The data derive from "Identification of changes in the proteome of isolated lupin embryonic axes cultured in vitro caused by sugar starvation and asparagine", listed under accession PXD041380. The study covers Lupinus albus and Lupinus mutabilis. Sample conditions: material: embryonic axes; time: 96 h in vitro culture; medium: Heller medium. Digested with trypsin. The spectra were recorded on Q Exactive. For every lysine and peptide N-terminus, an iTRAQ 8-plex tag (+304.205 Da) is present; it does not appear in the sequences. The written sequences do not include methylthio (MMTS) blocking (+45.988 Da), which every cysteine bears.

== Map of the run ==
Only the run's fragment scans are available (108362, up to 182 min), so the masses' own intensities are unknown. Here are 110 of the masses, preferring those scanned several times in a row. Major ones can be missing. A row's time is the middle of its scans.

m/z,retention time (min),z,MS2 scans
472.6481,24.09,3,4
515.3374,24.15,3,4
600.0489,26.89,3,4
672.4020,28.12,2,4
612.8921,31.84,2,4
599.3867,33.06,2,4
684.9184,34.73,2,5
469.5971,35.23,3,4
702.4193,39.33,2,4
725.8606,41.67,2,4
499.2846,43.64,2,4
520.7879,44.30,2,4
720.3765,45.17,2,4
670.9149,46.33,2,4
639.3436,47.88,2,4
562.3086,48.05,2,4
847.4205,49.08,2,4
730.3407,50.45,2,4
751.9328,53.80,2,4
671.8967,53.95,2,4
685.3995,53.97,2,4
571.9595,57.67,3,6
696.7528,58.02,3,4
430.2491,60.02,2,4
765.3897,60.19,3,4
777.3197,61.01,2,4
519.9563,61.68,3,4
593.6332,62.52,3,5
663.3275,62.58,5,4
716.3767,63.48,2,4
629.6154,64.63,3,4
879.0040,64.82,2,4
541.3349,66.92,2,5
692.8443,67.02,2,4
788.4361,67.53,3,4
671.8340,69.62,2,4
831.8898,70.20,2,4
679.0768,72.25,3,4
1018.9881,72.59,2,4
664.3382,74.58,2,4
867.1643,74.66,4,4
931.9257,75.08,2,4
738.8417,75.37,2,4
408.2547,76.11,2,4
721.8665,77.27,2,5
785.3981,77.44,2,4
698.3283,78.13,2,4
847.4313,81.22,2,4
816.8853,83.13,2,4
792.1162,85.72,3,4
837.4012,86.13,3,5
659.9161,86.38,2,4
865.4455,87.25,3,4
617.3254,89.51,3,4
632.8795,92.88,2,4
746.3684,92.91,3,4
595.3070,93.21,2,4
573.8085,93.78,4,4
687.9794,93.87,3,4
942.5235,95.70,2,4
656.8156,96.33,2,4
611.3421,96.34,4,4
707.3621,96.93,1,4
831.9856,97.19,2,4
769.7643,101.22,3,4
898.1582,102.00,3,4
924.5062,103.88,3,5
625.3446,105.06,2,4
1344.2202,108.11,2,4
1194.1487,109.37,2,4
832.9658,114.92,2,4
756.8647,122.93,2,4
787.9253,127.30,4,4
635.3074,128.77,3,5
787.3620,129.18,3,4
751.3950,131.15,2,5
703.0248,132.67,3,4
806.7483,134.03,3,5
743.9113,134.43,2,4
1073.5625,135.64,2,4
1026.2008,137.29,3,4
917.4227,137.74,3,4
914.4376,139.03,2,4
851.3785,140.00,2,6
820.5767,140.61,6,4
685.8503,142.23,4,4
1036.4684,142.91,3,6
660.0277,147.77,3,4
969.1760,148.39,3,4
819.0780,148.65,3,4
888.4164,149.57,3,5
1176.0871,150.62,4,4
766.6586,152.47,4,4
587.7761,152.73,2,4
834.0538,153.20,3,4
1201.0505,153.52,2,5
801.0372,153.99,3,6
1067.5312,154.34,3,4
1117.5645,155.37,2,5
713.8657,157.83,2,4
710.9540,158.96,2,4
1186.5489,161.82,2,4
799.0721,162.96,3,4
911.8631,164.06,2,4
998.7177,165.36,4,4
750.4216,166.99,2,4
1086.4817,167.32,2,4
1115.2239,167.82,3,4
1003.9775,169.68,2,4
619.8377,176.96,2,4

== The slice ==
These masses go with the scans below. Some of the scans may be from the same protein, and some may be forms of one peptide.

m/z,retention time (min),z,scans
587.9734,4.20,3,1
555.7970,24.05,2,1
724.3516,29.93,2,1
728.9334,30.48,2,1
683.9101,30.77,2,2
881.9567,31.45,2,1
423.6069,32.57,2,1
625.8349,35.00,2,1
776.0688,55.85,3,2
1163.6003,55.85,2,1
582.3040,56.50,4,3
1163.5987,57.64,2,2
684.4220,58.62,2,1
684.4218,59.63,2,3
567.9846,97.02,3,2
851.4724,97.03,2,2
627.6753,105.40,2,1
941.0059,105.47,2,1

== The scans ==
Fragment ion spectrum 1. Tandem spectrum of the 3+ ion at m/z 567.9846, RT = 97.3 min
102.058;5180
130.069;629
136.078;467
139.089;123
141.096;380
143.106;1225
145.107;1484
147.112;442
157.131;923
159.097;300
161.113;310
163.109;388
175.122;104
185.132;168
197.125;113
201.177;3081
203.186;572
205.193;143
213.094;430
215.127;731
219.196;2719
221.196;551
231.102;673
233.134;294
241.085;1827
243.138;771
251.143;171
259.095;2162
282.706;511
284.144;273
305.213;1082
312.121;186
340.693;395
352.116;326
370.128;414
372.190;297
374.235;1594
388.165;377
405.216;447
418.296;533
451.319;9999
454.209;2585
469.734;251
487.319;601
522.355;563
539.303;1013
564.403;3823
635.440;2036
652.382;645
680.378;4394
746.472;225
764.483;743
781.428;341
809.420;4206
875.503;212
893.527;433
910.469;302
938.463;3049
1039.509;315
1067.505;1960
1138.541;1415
Matched peaks:
int EE 259.095
y2 2+ 282.706
whole tag 305.213
y4-NH3 2+ 374.235
y1 451.319
b1 454.209
a2 539.303
y2 564.403
y3 635.440
a3 652.382
b3 680.378
y4-H2O 746.472
y4 764.483
a4 781.428
b4 809.420
y5 893.527
a5 910.469
b5 938.463
a6 1039.509
b6 1067.505
b7 1138.541
Likeliest peptide: CLLEEEAIK (prob. 99%)
Source protein: Catalase (Lalb_Chr11g0061591, A0A6A5P7W1, Lupinus albus)

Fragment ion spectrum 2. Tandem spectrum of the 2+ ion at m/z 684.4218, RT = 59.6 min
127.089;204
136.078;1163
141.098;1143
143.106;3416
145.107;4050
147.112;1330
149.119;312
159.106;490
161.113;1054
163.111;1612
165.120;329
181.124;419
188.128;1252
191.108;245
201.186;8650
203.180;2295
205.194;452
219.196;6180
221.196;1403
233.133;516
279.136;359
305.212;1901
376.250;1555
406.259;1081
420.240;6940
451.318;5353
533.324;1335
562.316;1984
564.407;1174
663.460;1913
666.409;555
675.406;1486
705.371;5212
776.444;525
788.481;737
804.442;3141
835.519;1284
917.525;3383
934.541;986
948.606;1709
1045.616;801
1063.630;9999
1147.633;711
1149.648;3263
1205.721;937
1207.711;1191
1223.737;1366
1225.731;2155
Matched peaks:
whole tag 305.212
b1 420.240
y1 451.318
b2 533.324
y2 564.407
b4 705.371
a5 776.444
b5 804.442
y5 835.519
b6 917.525
y6 948.606
Likeliest peptide: DLDGVLK (prob. 60%)
Source protein: Protein kinase domain-containing protein (Lalb_Chr10g0105761, A0A6A4PY73, Lupinus albus), if the peptide is right

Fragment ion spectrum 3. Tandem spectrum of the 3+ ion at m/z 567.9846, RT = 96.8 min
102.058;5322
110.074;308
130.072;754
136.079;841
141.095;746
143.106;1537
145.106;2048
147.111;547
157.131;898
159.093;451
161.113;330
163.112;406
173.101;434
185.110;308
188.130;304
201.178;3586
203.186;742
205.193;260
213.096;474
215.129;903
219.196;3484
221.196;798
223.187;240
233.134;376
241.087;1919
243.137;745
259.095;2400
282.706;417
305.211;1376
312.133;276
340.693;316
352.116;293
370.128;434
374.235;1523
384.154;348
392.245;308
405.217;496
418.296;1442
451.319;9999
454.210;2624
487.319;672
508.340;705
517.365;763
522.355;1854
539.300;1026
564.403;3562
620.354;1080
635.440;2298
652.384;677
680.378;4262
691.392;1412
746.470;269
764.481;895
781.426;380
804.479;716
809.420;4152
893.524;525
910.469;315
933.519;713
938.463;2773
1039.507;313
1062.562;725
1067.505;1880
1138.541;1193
The same precursor as scan 1. Recurring here: scan 1's b6, b7, y1, y2, y2 2+, y3, y4 and y5.
Matched peaks:
int EE 259.095
y2 2+ 282.706
whole tag 305.211
y4-NH3 2+ 374.235
y1 451.319
b1 454.210
a2 539.300
y2 564.403
y3 635.440
a3 652.384
b3 680.378
y4-H2O 746.470
y4 764.481
a4 781.426
b4 809.420
y5 893.524
a5 910.469
b5 938.463
a6 1039.507
b6 1067.505
b7 1138.541
Likeliest peptide: CLLEEEAIK (prob. 99%)
Source protein: Catalase (Lalb_Chr11g0061591, A0A6A5P7W1, Lupinus albus)

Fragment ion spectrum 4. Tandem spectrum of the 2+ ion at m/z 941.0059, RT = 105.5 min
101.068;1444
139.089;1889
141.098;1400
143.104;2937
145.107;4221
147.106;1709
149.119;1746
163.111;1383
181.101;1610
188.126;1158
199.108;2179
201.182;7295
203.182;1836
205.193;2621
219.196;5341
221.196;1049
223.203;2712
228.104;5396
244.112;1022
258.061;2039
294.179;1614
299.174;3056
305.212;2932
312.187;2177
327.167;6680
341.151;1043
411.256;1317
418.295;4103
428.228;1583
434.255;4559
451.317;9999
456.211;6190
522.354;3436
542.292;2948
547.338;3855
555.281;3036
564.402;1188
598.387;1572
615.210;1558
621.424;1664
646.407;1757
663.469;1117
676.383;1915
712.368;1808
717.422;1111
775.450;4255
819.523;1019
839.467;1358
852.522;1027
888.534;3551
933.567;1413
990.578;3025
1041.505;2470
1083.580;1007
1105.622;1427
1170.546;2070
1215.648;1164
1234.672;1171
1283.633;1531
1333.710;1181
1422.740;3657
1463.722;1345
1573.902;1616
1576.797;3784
Matched peaks:
whole tag 305.212
b1 418.295
y1 451.317
b2 547.338
y2 598.387
b3 676.383
b6 1041.505
b7 1170.546
b8 1283.633
y9 1463.722
Likeliest peptide: IEEYSDEIFK (prob. 99%)
Source protein: Ferredoxin--NADP reductase, chloroplastic (Lalb_Chr15g0088761, A0A6A4PE58, Lupinus albus)

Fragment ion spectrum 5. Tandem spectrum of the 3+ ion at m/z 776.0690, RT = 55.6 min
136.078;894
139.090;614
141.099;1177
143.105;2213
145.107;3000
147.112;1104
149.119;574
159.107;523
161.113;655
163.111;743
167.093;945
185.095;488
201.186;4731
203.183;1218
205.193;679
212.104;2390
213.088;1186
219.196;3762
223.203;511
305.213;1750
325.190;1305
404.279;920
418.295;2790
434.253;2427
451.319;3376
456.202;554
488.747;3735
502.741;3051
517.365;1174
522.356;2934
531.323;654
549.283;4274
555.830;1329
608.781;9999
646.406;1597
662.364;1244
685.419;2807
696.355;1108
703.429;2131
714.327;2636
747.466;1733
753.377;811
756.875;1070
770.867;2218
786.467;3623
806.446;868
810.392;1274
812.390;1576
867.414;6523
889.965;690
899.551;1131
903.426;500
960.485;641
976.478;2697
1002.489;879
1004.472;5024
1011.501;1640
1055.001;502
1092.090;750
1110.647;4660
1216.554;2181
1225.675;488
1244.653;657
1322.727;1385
Matched peaks:
immonium Y 136.078
int PN 212.104
int PD 213.088
whole tag 305.213
int PNL 325.190
b1 434.253
y1 451.319
b7 2+ 502.741
y2 522.356
b2 549.283
y7 2+ 555.830
b9 2+ 608.781
y3 685.419
b3 696.355
b11 2+ 714.327
b4 753.377
b12 2+ 770.867
y4 786.467
b5 810.392
b13-H2O 2+ 812.390
b6 867.414
y5 899.551
a7 976.478
b7 1004.472
y7 1110.647
b9 1216.554
y8 1225.675
y9 1322.727
Likeliest peptide: EDFGGGHPDPNLTYAK (prob. 99%)
Source protein: phosphoglucomutase (alpha-D-glucose-1,6-bisphosphate-dependent) (LLUT_LOCUS13488, A0AAV1WU56, Lupinus luteus)

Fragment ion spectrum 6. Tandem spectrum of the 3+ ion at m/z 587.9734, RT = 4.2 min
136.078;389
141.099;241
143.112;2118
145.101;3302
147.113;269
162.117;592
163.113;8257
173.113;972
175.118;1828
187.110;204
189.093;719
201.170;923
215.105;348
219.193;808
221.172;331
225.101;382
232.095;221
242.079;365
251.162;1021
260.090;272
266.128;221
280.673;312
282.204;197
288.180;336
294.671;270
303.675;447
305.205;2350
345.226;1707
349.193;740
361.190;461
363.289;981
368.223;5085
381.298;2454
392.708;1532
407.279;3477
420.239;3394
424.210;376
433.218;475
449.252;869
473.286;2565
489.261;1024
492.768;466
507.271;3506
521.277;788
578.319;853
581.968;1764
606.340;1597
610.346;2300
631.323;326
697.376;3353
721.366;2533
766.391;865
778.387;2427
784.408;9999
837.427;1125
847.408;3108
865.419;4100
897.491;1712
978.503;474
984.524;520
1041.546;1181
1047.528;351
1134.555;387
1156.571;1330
Matched peaks:
y3 2+ 173.113
y1 175.118
int VD 215.105
int SH 225.101
int DGS-H2O 242.079
int DGS 260.090
y3 345.226
y6 2+ 349.193
y7 2+ 392.708
b1 420.239
y8 2+ 449.252
y4 473.286
b2-H2O 489.261
y9 2+ 492.768
b2 507.271
y10 2+ 521.277
prec-H2O 3+ 581.968
b3 606.340
y5 610.346
y6 697.376
b4 721.366
y7-H2O 766.391
b5 778.387
y7 784.408
a6 837.427
b6-H2O 847.408
b6 865.419
y8 897.491
b7 978.503
y9 984.524
y10 1041.546
b8-H2O 1047.528
b9-H2O 1134.555
y11 1156.571
Likeliest peptide: DSVDGSISSHQGIR (prob. 99%)
Source protein: phosphoglucomutase (alpha-D-glucose-1,6-bisphosphate-dependent) (LLUT_LOCUS13488, A0AAV1WU56, Lupinus luteus)

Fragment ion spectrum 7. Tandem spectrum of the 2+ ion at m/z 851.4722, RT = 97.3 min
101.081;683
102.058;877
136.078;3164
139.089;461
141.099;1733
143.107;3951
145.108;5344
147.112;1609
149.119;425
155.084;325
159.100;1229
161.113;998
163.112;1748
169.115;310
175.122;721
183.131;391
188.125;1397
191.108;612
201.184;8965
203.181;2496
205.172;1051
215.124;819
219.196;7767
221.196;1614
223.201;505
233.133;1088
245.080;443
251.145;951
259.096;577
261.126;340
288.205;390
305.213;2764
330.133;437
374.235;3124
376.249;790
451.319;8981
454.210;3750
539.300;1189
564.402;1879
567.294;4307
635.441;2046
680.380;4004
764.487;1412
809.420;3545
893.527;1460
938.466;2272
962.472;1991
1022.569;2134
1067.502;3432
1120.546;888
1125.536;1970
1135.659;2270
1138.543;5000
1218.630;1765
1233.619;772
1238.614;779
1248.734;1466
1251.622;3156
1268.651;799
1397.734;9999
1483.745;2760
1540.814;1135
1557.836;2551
The same neutral mass as scan 1, at another charge and at about the same time. The peaks in common include scan 1's b5, b6, b7, y1, y2, y3, y4 and y5.
Matched peaks:
whole tag 305.213
y4-NH3 2+ 374.235
y1 451.319
b1 454.210
a2 539.300
y2 564.402
b2 567.294
y3 635.441
b3 680.380
y4 764.487
b4 809.420
y5 893.527
b5 938.466
y6 1022.569
b6 1067.502
b7-H2O 1120.546
y7 1135.659
b7 1138.543
b8-H2O 1233.619
y8 1248.734
b8 1251.622
Likeliest peptide: CLLEEEAIK (prob. 99%)
Source protein: Catalase (Lalb_Chr11g0061591, A0A6A5P7W1, Lupinus albus)

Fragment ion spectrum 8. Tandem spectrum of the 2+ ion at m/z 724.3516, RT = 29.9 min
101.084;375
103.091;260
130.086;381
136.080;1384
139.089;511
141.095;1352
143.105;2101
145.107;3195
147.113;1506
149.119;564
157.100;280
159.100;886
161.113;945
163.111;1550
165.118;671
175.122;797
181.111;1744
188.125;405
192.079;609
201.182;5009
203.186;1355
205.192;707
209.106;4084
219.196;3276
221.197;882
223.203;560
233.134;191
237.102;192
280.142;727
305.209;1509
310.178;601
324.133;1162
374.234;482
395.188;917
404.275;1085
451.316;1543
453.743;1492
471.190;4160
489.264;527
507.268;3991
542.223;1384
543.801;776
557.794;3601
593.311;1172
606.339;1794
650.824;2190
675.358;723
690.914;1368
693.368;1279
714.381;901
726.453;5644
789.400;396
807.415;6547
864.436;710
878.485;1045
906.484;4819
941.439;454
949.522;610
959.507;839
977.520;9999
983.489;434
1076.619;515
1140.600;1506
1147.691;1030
Matched peaks:
int AHA 280.142
int HAD 324.133
y4 471.190
b2-H2O 489.264
b2 507.268
y5 542.223
b8 2+ 557.794
b9 2+ 593.311
b3 606.339
b10 2+ 650.824
b4-H2O 675.358
b4 693.368
b5-H2O 789.400
b5 807.415
a6 878.485
b6 906.484
y9 941.439
a7 949.522
b7-H2O 959.507
b7 977.520
Likeliest peptide: SDVSNVAHADE (prob. 99%)
Source protein: phosphoglucomutase (alpha-D-glucose-1,6-bisphosphate-dependent) (LLUT_LOCUS13488, A0AAV1WU56, Lupinus luteus)

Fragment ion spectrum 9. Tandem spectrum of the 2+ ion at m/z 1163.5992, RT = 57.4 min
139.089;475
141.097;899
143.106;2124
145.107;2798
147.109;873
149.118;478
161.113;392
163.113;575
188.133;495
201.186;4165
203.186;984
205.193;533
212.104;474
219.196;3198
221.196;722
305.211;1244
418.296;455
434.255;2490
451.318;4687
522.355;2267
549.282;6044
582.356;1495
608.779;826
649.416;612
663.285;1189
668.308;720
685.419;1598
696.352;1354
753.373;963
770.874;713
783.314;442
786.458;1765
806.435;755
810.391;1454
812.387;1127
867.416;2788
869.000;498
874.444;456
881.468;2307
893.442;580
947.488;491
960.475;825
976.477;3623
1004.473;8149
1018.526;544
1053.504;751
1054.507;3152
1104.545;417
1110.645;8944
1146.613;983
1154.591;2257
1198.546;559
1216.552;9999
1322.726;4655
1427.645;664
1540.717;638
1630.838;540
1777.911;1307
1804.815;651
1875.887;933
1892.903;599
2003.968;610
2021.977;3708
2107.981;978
Same neutral mass as scan 5, at another charge, but 2 min later. Shared peaks include scan 5's b9 2+, b12 2+, y1, y2, y3, y4, y7 and y9.
Matched peaks:
int PN 212.104
whole tag 305.211
b1 434.255
y1 451.318
y2 522.355
b2 549.282
b9 2+ 608.779
y3 685.419
b3 696.352
b4 753.373
b12 2+ 770.874
y4 786.458
b5 810.391
b13-H2O 2+ 812.387
b6 867.416
a7 976.477
b7 1004.473
y7 1110.645
prec-H2O 2+ 1154.591
b9-H2O 1198.546
b9 1216.552
y9 1322.726
b11 1427.645
b12 1540.717
y13 1630.838
y14 1777.911
b15 1875.887
Likeliest peptide: EDFGGGHPDPNLTYAK (prob. 99%)
Source protein: phosphoglucomutase (alpha-D-glucose-1,6-bisphosphate-dependent) (LLUT_LOCUS13488, A0AAV1WU56, Lupinus luteus)

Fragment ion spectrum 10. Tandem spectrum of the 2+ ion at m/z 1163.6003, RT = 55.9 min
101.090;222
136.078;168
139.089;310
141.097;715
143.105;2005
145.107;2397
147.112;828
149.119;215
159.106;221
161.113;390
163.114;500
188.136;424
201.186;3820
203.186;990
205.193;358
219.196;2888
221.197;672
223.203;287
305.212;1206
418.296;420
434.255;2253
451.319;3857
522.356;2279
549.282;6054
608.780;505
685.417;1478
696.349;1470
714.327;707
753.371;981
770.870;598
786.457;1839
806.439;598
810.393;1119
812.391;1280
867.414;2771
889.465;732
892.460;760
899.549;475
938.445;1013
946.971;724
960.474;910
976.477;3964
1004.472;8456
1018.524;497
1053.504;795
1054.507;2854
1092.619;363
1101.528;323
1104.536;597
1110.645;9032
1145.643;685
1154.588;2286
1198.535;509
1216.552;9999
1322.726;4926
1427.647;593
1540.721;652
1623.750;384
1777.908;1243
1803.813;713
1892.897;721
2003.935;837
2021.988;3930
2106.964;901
The same neutral mass as scan 5, at another charge and at about the same time. Recurring here: that scan's b11 2+, b12 2+, y1, y2, y3, y5, y7 and y9.
Matched peaks:
whole tag 305.212
b1 434.255
y1 451.319
y2 522.356
b2 549.282
b9 2+ 608.780
y3 685.417
b3 696.349
b11 2+ 714.327
b4 753.371
b12 2+ 770.870
b5 810.393
b13-H2O 2+ 812.391
b6 867.414
y14 2+ 889.465
y5 899.549
b15 2+ 938.445
y15 2+ 946.971
a7 976.477
b7 1004.472
b8 1101.528
y7 1110.645
prec-H2O 2+ 1154.588
b9-H2O 1198.535
b9 1216.552
y9 1322.726
b11 1427.647
b12 1540.721
y14 1777.908
Likeliest peptide: EDFGGGHPDPNLTYAK (prob. 99%)
Source protein: phosphoglucomutase (alpha-D-glucose-1,6-bisphosphate-dependent) (LLUT_LOCUS13488, A0AAV1WU56, Lupinus luteus)

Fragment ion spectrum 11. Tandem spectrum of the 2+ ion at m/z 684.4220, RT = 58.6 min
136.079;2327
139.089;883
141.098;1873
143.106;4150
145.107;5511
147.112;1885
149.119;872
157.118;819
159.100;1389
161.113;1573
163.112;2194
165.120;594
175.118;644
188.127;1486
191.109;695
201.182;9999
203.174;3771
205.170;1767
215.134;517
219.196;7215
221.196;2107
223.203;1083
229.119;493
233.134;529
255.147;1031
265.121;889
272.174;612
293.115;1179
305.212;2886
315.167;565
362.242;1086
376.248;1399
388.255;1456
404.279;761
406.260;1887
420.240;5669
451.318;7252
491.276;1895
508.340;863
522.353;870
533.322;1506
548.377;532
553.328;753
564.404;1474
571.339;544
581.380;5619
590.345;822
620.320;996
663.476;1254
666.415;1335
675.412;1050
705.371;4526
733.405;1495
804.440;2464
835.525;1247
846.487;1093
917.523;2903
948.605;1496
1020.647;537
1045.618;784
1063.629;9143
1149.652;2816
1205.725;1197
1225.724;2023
Matched peaks:
whole tag 305.212
b1 420.240
y1 451.318
b2 533.322
y2 564.404
y3 663.476
prec-H2O 2+ 675.412
b4 705.371
b5 804.440
y5 835.525
b6 917.523
y6 948.605
Likeliest peptide: DLDGVLK (prob. 35%); or DLGDVLK (prob. 5%)
Source protein: Protein kinase domain-containing protein (Lalb_Chr10g0105761, A0A6A4PY73, Lupinus albus), if the peptide is right

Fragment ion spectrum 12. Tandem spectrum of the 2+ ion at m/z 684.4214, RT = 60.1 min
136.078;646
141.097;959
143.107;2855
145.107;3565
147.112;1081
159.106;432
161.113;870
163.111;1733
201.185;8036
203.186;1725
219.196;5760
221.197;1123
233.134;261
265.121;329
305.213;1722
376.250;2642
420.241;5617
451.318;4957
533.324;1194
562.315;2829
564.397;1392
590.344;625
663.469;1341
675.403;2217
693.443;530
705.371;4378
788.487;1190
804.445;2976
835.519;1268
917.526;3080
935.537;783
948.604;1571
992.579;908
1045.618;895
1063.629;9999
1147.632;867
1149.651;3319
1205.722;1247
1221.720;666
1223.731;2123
Matched peaks:
whole tag 305.213
b1 420.241
y1 451.318
b2 533.324
y2 564.397
y3 663.469
b4 705.371
b5 804.445
y5 835.519
b6 917.526
y6 948.604
Likeliest peptide: DLDGVLK (prob. 50%); or DLGDVLK (prob. 15%)
Source protein: Protein kinase domain-containing protein (Lalb_Chr10g0105761, A0A6A4PY73, Lupinus albus), if the peptide is right

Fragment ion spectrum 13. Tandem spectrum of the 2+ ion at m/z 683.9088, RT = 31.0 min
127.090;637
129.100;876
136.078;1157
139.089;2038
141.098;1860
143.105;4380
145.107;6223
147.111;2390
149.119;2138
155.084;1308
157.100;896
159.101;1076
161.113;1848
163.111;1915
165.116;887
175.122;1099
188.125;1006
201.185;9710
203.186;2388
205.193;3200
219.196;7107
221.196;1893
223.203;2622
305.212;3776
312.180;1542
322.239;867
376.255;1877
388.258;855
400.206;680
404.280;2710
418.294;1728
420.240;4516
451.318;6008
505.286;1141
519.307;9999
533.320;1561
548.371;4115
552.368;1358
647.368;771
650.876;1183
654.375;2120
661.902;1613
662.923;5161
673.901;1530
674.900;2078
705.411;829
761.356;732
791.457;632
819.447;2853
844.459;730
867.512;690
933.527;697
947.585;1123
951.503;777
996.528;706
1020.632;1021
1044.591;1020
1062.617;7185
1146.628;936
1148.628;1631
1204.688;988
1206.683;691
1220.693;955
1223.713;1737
Matched peaks:
whole tag 305.212
b1 420.240
y1 451.318
b2 533.320
y2 548.371
prec-H2O 2+ 674.900
b4 705.411
a5 791.457
b5 819.447
y6 947.585
Likeliest peptide: DLTANPK (prob. 98%)
Source protein: Putative FMN-binding split barrel (Lalb_Chr14g0364531, A0A6A4PED9, Lupinus albus)

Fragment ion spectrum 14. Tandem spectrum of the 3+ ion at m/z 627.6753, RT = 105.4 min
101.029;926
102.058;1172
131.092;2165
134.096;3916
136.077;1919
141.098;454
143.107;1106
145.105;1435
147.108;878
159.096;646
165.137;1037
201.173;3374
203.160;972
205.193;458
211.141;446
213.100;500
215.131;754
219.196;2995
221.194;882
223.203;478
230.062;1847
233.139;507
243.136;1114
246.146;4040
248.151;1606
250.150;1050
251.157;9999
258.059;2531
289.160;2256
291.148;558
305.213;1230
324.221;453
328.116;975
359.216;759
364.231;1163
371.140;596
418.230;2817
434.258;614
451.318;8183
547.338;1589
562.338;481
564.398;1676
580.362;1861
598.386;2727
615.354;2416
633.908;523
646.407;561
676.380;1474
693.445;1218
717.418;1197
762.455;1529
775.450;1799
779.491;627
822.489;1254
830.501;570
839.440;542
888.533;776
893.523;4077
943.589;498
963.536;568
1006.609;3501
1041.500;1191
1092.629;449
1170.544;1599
The same neutral mass as scan 4, at another charge and at about the same time. Recurring here: scan 4's b2, b3, b6, b7, y1 and y2.
Matched peaks:
immonium Y 136.077
whole tag 305.213
y1 451.318
b2 547.338
y2 598.386
b3 676.380
b4 839.440
b6 1041.500
b7 1170.544
Likeliest peptide: IEEYSDEIFK (prob. 99%)
Source protein: Ferredoxin--NADP reductase, chloroplastic (Lalb_Chr15g0088761, A0A6A4PE58, Lupinus albus)
Probable co-eluting peptide: EIVEIPDDVLK, 3+, precursor 626.71. Ions: y2 564.398, b3 646.407, b4 775.450, b5 888.533, y5 893.523

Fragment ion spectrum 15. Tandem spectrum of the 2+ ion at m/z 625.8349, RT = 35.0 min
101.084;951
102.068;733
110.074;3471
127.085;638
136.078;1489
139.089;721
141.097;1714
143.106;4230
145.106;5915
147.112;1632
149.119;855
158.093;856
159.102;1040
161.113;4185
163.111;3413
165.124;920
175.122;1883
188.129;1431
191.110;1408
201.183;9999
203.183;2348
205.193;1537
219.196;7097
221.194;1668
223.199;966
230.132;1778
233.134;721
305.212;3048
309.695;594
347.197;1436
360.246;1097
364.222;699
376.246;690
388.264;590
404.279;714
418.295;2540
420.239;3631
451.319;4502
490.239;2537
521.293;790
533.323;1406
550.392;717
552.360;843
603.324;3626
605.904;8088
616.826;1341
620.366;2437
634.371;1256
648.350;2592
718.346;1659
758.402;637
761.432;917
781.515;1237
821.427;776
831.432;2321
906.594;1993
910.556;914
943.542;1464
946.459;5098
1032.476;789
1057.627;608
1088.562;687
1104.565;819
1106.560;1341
Matched peaks:
y1-NH3 158.093
y1 175.122
whole tag 305.212
b1 420.239
y4 490.239
b2 533.323
y5 603.324
prec-H2O 2+ 616.826
b3 648.350
y6 718.346
b4 761.432
y7 831.432
Likeliest peptide: DLDLSNNR (prob. 98%)
Source protein: Putative leucine-rich repeat domain, L domain-containing protein (Lalb_Chr16g0377891, A0A6A5MSZ9, Lupinus albus)

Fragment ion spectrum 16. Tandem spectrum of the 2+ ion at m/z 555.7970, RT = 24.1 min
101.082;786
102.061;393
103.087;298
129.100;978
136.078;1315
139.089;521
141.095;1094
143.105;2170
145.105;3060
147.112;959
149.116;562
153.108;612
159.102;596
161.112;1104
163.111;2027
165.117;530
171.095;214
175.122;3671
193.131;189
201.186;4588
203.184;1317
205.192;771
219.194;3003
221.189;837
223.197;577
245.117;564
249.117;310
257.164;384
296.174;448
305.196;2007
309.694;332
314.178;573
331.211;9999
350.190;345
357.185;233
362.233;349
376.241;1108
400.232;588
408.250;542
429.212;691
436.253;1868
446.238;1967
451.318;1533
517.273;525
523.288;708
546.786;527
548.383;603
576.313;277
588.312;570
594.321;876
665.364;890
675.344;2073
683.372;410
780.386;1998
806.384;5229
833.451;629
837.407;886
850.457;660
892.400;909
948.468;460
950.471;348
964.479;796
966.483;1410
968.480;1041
Matched peaks:
y1 175.122
y2-NH3 257.164
y3-NH3 314.178
y3 331.211
a1 408.250
y4-NH3 429.212
b1 436.253
y4 446.238
y5 517.273
b2 523.288
prec-H2O 2+ 546.786
b3-H2O 576.313
y6 588.312
b3 594.321
b4 665.364
y7 675.344
b5 780.386
b6 837.407
Likeliest peptide: MSAAN(deam)GVR (prob. 99%)
Source protein: phosphoglucomutase (alpha-D-glucose-1,6-bisphosphate-dependent) (LLUT_LOCUS13488, A0AAV1WU56, Lupinus luteus)

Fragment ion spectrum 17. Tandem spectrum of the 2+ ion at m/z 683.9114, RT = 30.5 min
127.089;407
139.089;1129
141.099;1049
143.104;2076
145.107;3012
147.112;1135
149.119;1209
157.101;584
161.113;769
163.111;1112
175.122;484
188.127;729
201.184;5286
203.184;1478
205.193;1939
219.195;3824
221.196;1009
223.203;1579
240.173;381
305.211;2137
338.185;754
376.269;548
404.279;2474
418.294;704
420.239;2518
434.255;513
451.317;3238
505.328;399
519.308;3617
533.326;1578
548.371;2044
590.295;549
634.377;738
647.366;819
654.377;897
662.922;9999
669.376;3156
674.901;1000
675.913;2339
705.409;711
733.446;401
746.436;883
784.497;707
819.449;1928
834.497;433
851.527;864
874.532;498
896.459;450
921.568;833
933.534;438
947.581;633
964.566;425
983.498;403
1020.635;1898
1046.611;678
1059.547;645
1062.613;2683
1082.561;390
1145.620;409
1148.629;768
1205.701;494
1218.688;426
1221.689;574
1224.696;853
Same precursor as scan 13. The peaks in common include scan 13's b1, b2, b4, b5, y1, y2 and y6.
Matched peaks:
whole tag 305.211
b1 420.239
y1 451.317
a2 505.328
b2 533.326
y2 548.371
b3 634.377
prec-H2O 2+ 674.901
b4 705.409
y4 733.446
b5 819.449
y5 834.497
y6 947.581
Likeliest peptide: DLTANPK (prob. 99%)
Source protein: Putative FMN-binding split barrel (Lalb_Chr14g0364531, A0A6A4PED9, Lupinus albus)

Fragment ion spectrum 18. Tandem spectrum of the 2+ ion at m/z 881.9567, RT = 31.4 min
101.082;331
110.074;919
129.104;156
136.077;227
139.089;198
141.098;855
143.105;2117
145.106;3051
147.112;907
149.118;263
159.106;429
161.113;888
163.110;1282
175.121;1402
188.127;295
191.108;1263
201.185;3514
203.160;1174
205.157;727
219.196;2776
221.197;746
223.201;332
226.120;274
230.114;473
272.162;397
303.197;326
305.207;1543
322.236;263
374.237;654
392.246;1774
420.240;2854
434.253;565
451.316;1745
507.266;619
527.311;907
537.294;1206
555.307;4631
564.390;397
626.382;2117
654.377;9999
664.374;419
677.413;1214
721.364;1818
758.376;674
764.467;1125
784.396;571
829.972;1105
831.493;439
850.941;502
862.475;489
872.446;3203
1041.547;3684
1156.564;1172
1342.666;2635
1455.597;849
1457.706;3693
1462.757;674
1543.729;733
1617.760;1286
Matched peaks:
immonium H 110.074
y1 175.121
a1 392.246
b1 420.240
b2 507.266
b4 721.364
y7 784.396
prec-H2O 2+ 872.446
y10 1041.547
y11 1156.564
y13 1342.666
b12-NH3 1457.706
Likeliest peptide: DSVDGSISSHQGIR picked at isotope +1 (prob. 75%)
Source protein: phosphoglucomutase (alpha-D-glucose-1,6-bisphosphate-dependent) (LLUT_LOCUS13488, A0AAV1WU56, Lupinus luteus), if the peptide is right

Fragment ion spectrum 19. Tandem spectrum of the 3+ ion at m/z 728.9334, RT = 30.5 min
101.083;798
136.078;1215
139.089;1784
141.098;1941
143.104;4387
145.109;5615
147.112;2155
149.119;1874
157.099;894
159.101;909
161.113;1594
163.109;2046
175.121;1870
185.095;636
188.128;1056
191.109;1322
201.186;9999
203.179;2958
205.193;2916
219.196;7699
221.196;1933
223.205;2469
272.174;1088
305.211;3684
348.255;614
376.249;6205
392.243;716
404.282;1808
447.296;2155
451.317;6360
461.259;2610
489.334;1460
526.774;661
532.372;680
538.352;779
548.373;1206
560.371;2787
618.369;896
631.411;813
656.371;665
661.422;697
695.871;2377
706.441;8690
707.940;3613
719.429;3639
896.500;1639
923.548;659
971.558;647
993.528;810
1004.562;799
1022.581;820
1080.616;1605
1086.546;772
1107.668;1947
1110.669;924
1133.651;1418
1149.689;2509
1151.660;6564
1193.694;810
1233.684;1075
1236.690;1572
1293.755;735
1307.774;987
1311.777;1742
Matched peaks: no assignments
Likeliest peptide: unidentified

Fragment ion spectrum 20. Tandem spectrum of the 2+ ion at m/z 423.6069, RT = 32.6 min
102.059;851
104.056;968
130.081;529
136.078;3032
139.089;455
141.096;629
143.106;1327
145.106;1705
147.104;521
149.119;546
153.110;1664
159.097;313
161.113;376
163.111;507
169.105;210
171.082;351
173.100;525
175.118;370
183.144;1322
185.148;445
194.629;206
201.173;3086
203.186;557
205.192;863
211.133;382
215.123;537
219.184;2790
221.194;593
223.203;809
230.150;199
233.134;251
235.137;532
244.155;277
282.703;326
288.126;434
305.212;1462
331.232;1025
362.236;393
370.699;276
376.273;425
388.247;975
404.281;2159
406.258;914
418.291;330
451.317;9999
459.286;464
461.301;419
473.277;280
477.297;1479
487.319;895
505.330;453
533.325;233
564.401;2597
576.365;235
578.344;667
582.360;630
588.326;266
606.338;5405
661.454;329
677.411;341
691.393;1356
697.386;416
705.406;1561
Matched peaks: no assignments
Likeliest peptide: unknown

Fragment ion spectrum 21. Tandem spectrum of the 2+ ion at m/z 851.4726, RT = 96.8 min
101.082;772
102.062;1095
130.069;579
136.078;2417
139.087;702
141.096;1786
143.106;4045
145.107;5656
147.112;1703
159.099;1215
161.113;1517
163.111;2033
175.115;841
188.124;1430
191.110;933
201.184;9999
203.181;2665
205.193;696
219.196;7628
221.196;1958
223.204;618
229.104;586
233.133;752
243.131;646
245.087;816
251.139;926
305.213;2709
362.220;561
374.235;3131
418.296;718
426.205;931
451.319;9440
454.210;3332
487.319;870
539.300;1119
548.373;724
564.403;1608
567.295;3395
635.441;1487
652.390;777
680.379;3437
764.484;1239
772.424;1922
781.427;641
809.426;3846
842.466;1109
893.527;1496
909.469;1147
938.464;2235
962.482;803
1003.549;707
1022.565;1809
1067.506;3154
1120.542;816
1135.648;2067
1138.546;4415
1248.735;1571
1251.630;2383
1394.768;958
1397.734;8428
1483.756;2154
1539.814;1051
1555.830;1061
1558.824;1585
Same precursor as scan 7. Recurring here: scan 7's y1, y2, y3, y4, y5, y6, y7 and y8.
Matched peaks:
whole tag 305.213
y4-NH3 2+ 374.235
y1 451.319
b1 454.210
a2 539.300
y2 564.403
b2 567.295
y3 635.441
a3 652.390
b3 680.379
y4 764.484
a4 781.427
b4 809.426
prec-H2O 2+ 842.466
y5 893.527
b5 938.464
y6 1022.565
b6 1067.506
b7-H2O 1120.542
y7 1135.648
b7 1138.546
y8 1248.735
b8 1251.630
Likeliest peptide: CLLEEEAIK (prob. 99%)
Source protein: Catalase (Lalb_Chr11g0061591, A0A6A5P7W1, Lupinus albus)

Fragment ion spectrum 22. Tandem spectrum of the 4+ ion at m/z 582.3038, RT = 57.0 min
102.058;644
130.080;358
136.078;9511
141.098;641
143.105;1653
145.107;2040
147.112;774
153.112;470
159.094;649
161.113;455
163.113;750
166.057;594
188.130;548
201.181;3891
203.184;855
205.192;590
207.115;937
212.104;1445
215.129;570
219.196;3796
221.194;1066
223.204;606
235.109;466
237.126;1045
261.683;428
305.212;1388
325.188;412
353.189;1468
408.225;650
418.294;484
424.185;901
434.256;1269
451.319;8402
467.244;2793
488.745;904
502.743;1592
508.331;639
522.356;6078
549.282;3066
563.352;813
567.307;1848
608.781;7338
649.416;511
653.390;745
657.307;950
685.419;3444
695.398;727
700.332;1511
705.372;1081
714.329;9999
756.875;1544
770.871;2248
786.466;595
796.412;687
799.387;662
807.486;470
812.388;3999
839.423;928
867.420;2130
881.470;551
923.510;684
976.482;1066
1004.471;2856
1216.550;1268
The same neutral mass as scan 10, at another charge. The peaks in common include scan 10's b7, b9, b9 2+, b11 2+, b12 2+, y1, y2 and y3.
Matched peaks:
immonium Y 136.078
int PN 212.104
int YA 235.109
y2 2+ 261.683
whole tag 305.212
int PNL 325.188
int PDPN 424.185
b1 434.256
y1 451.319
b7 2+ 502.743
y2 522.356
b2 549.282
b9 2+ 608.781
b10 2+ 657.307
y3 685.419
b11 2+ 714.329
b12 2+ 770.871
y4 786.466
b13-H2O 2+ 812.388
a6 839.423
b6 867.420
a7 976.482
b7 1004.471
b9 1216.550
Likeliest peptide: EDFGGGHPDPNLTYAK (prob. 99%)
Source protein: phosphoglucomutase (alpha-D-glucose-1,6-bisphosphate-dependent) (LLUT_LOCUS13488, A0AAV1WU56, Lupinus luteus)

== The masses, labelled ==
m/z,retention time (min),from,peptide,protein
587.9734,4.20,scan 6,DSVDGSISSHQGIR,"phosphoglucomutase (alpha-D-glucose-1,6-bisphosphate-dependent) (A0AAV1WU56)"
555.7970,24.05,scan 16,MSAAN(deam)GVR,"phosphoglucomutase (alpha-D-glucose-1,6-bisphosphate-dependent) (A0AAV1WU56)"
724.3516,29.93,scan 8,SDVSNVAHADE,"phosphoglucomutase (alpha-D-glucose-1,6-bisphosphate-dependent) (A0AAV1WU56)"
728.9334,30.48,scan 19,unlabelled,-
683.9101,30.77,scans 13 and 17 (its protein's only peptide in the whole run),DLTANPK,Putative FMN-binding split barrel (A0A6A4PED9) (rests on one peptide)
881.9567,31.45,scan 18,DSVDGSISSHQGIR picked at isotope +1 (uncertain),"phosphoglucomutase (alpha-D-glucose-1,6-bisphosphate-dependent) (A0AAV1WU56), if the peptide is right"
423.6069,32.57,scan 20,unlabelled,-
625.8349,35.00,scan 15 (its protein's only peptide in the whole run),DLDLSNNR,"Putative leucine-rich repeat domain, L domain-containing protein (A0A6A5MSZ9) (rests on one peptide)"
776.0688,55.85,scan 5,EDFGGGHPDPNLTYAK,"phosphoglucomutase (alpha-D-glucose-1,6-bisphosphate-dependent) (A0AAV1WU56)"
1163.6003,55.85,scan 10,EDFGGGHPDPNLTYAK,"phosphoglucomutase (alpha-D-glucose-1,6-bisphosphate-dependent) (A0AAV1WU56)"
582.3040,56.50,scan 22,EDFGGGHPDPNLTYAK,"phosphoglucomutase (alpha-D-glucose-1,6-bisphosphate-dependent) (A0AAV1WU56)"
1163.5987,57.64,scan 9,EDFGGGHPDPNLTYAK,"phosphoglucomutase (alpha-D-glucose-1,6-bisphosphate-dependent) (A0AAV1WU56)"
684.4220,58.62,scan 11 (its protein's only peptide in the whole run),DLDGVLK (only a guess),"Protein kinase domain-containing protein (A0A6A4PY73), if the peptide is right (rests on one peptide)"
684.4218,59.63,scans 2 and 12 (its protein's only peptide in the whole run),DLDGVLK (uncertain),"Protein kinase domain-containing protein (A0A6A4PY73), if the peptide is right (rests on one peptide)"
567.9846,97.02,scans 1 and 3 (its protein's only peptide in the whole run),CLLEEEAIK,Catalase (A0A6A5P7W1) (rests on one peptide)
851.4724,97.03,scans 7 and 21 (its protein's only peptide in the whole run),CLLEEEAIK,Catalase (A0A6A5P7W1) (rests on one peptide)
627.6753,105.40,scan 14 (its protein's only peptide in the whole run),IEEYSDEIFK,"Ferredoxin--NADP reductase, chloroplastic (A0A6A4PE58) (rests on one peptide)"
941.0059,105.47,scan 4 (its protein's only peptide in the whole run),IEEYSDEIFK,"Ferredoxin--NADP reductase, chloroplastic (A0A6A4PE58) (rests on one peptide)"

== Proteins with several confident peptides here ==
- Scans 5, 6, 8, 9, 10, 16 and 22: 4 peptides of phosphoglucomutase (alpha-D-glucose-1,6-bisphosphate-dependent) (LLUT_LOCUS13488, A0AAV1WU56, Lupinus luteus). These scans cover residues 78-85, 260-275, 483-493 and 498-511 of its 582 residues. Scan 18 may belong here too.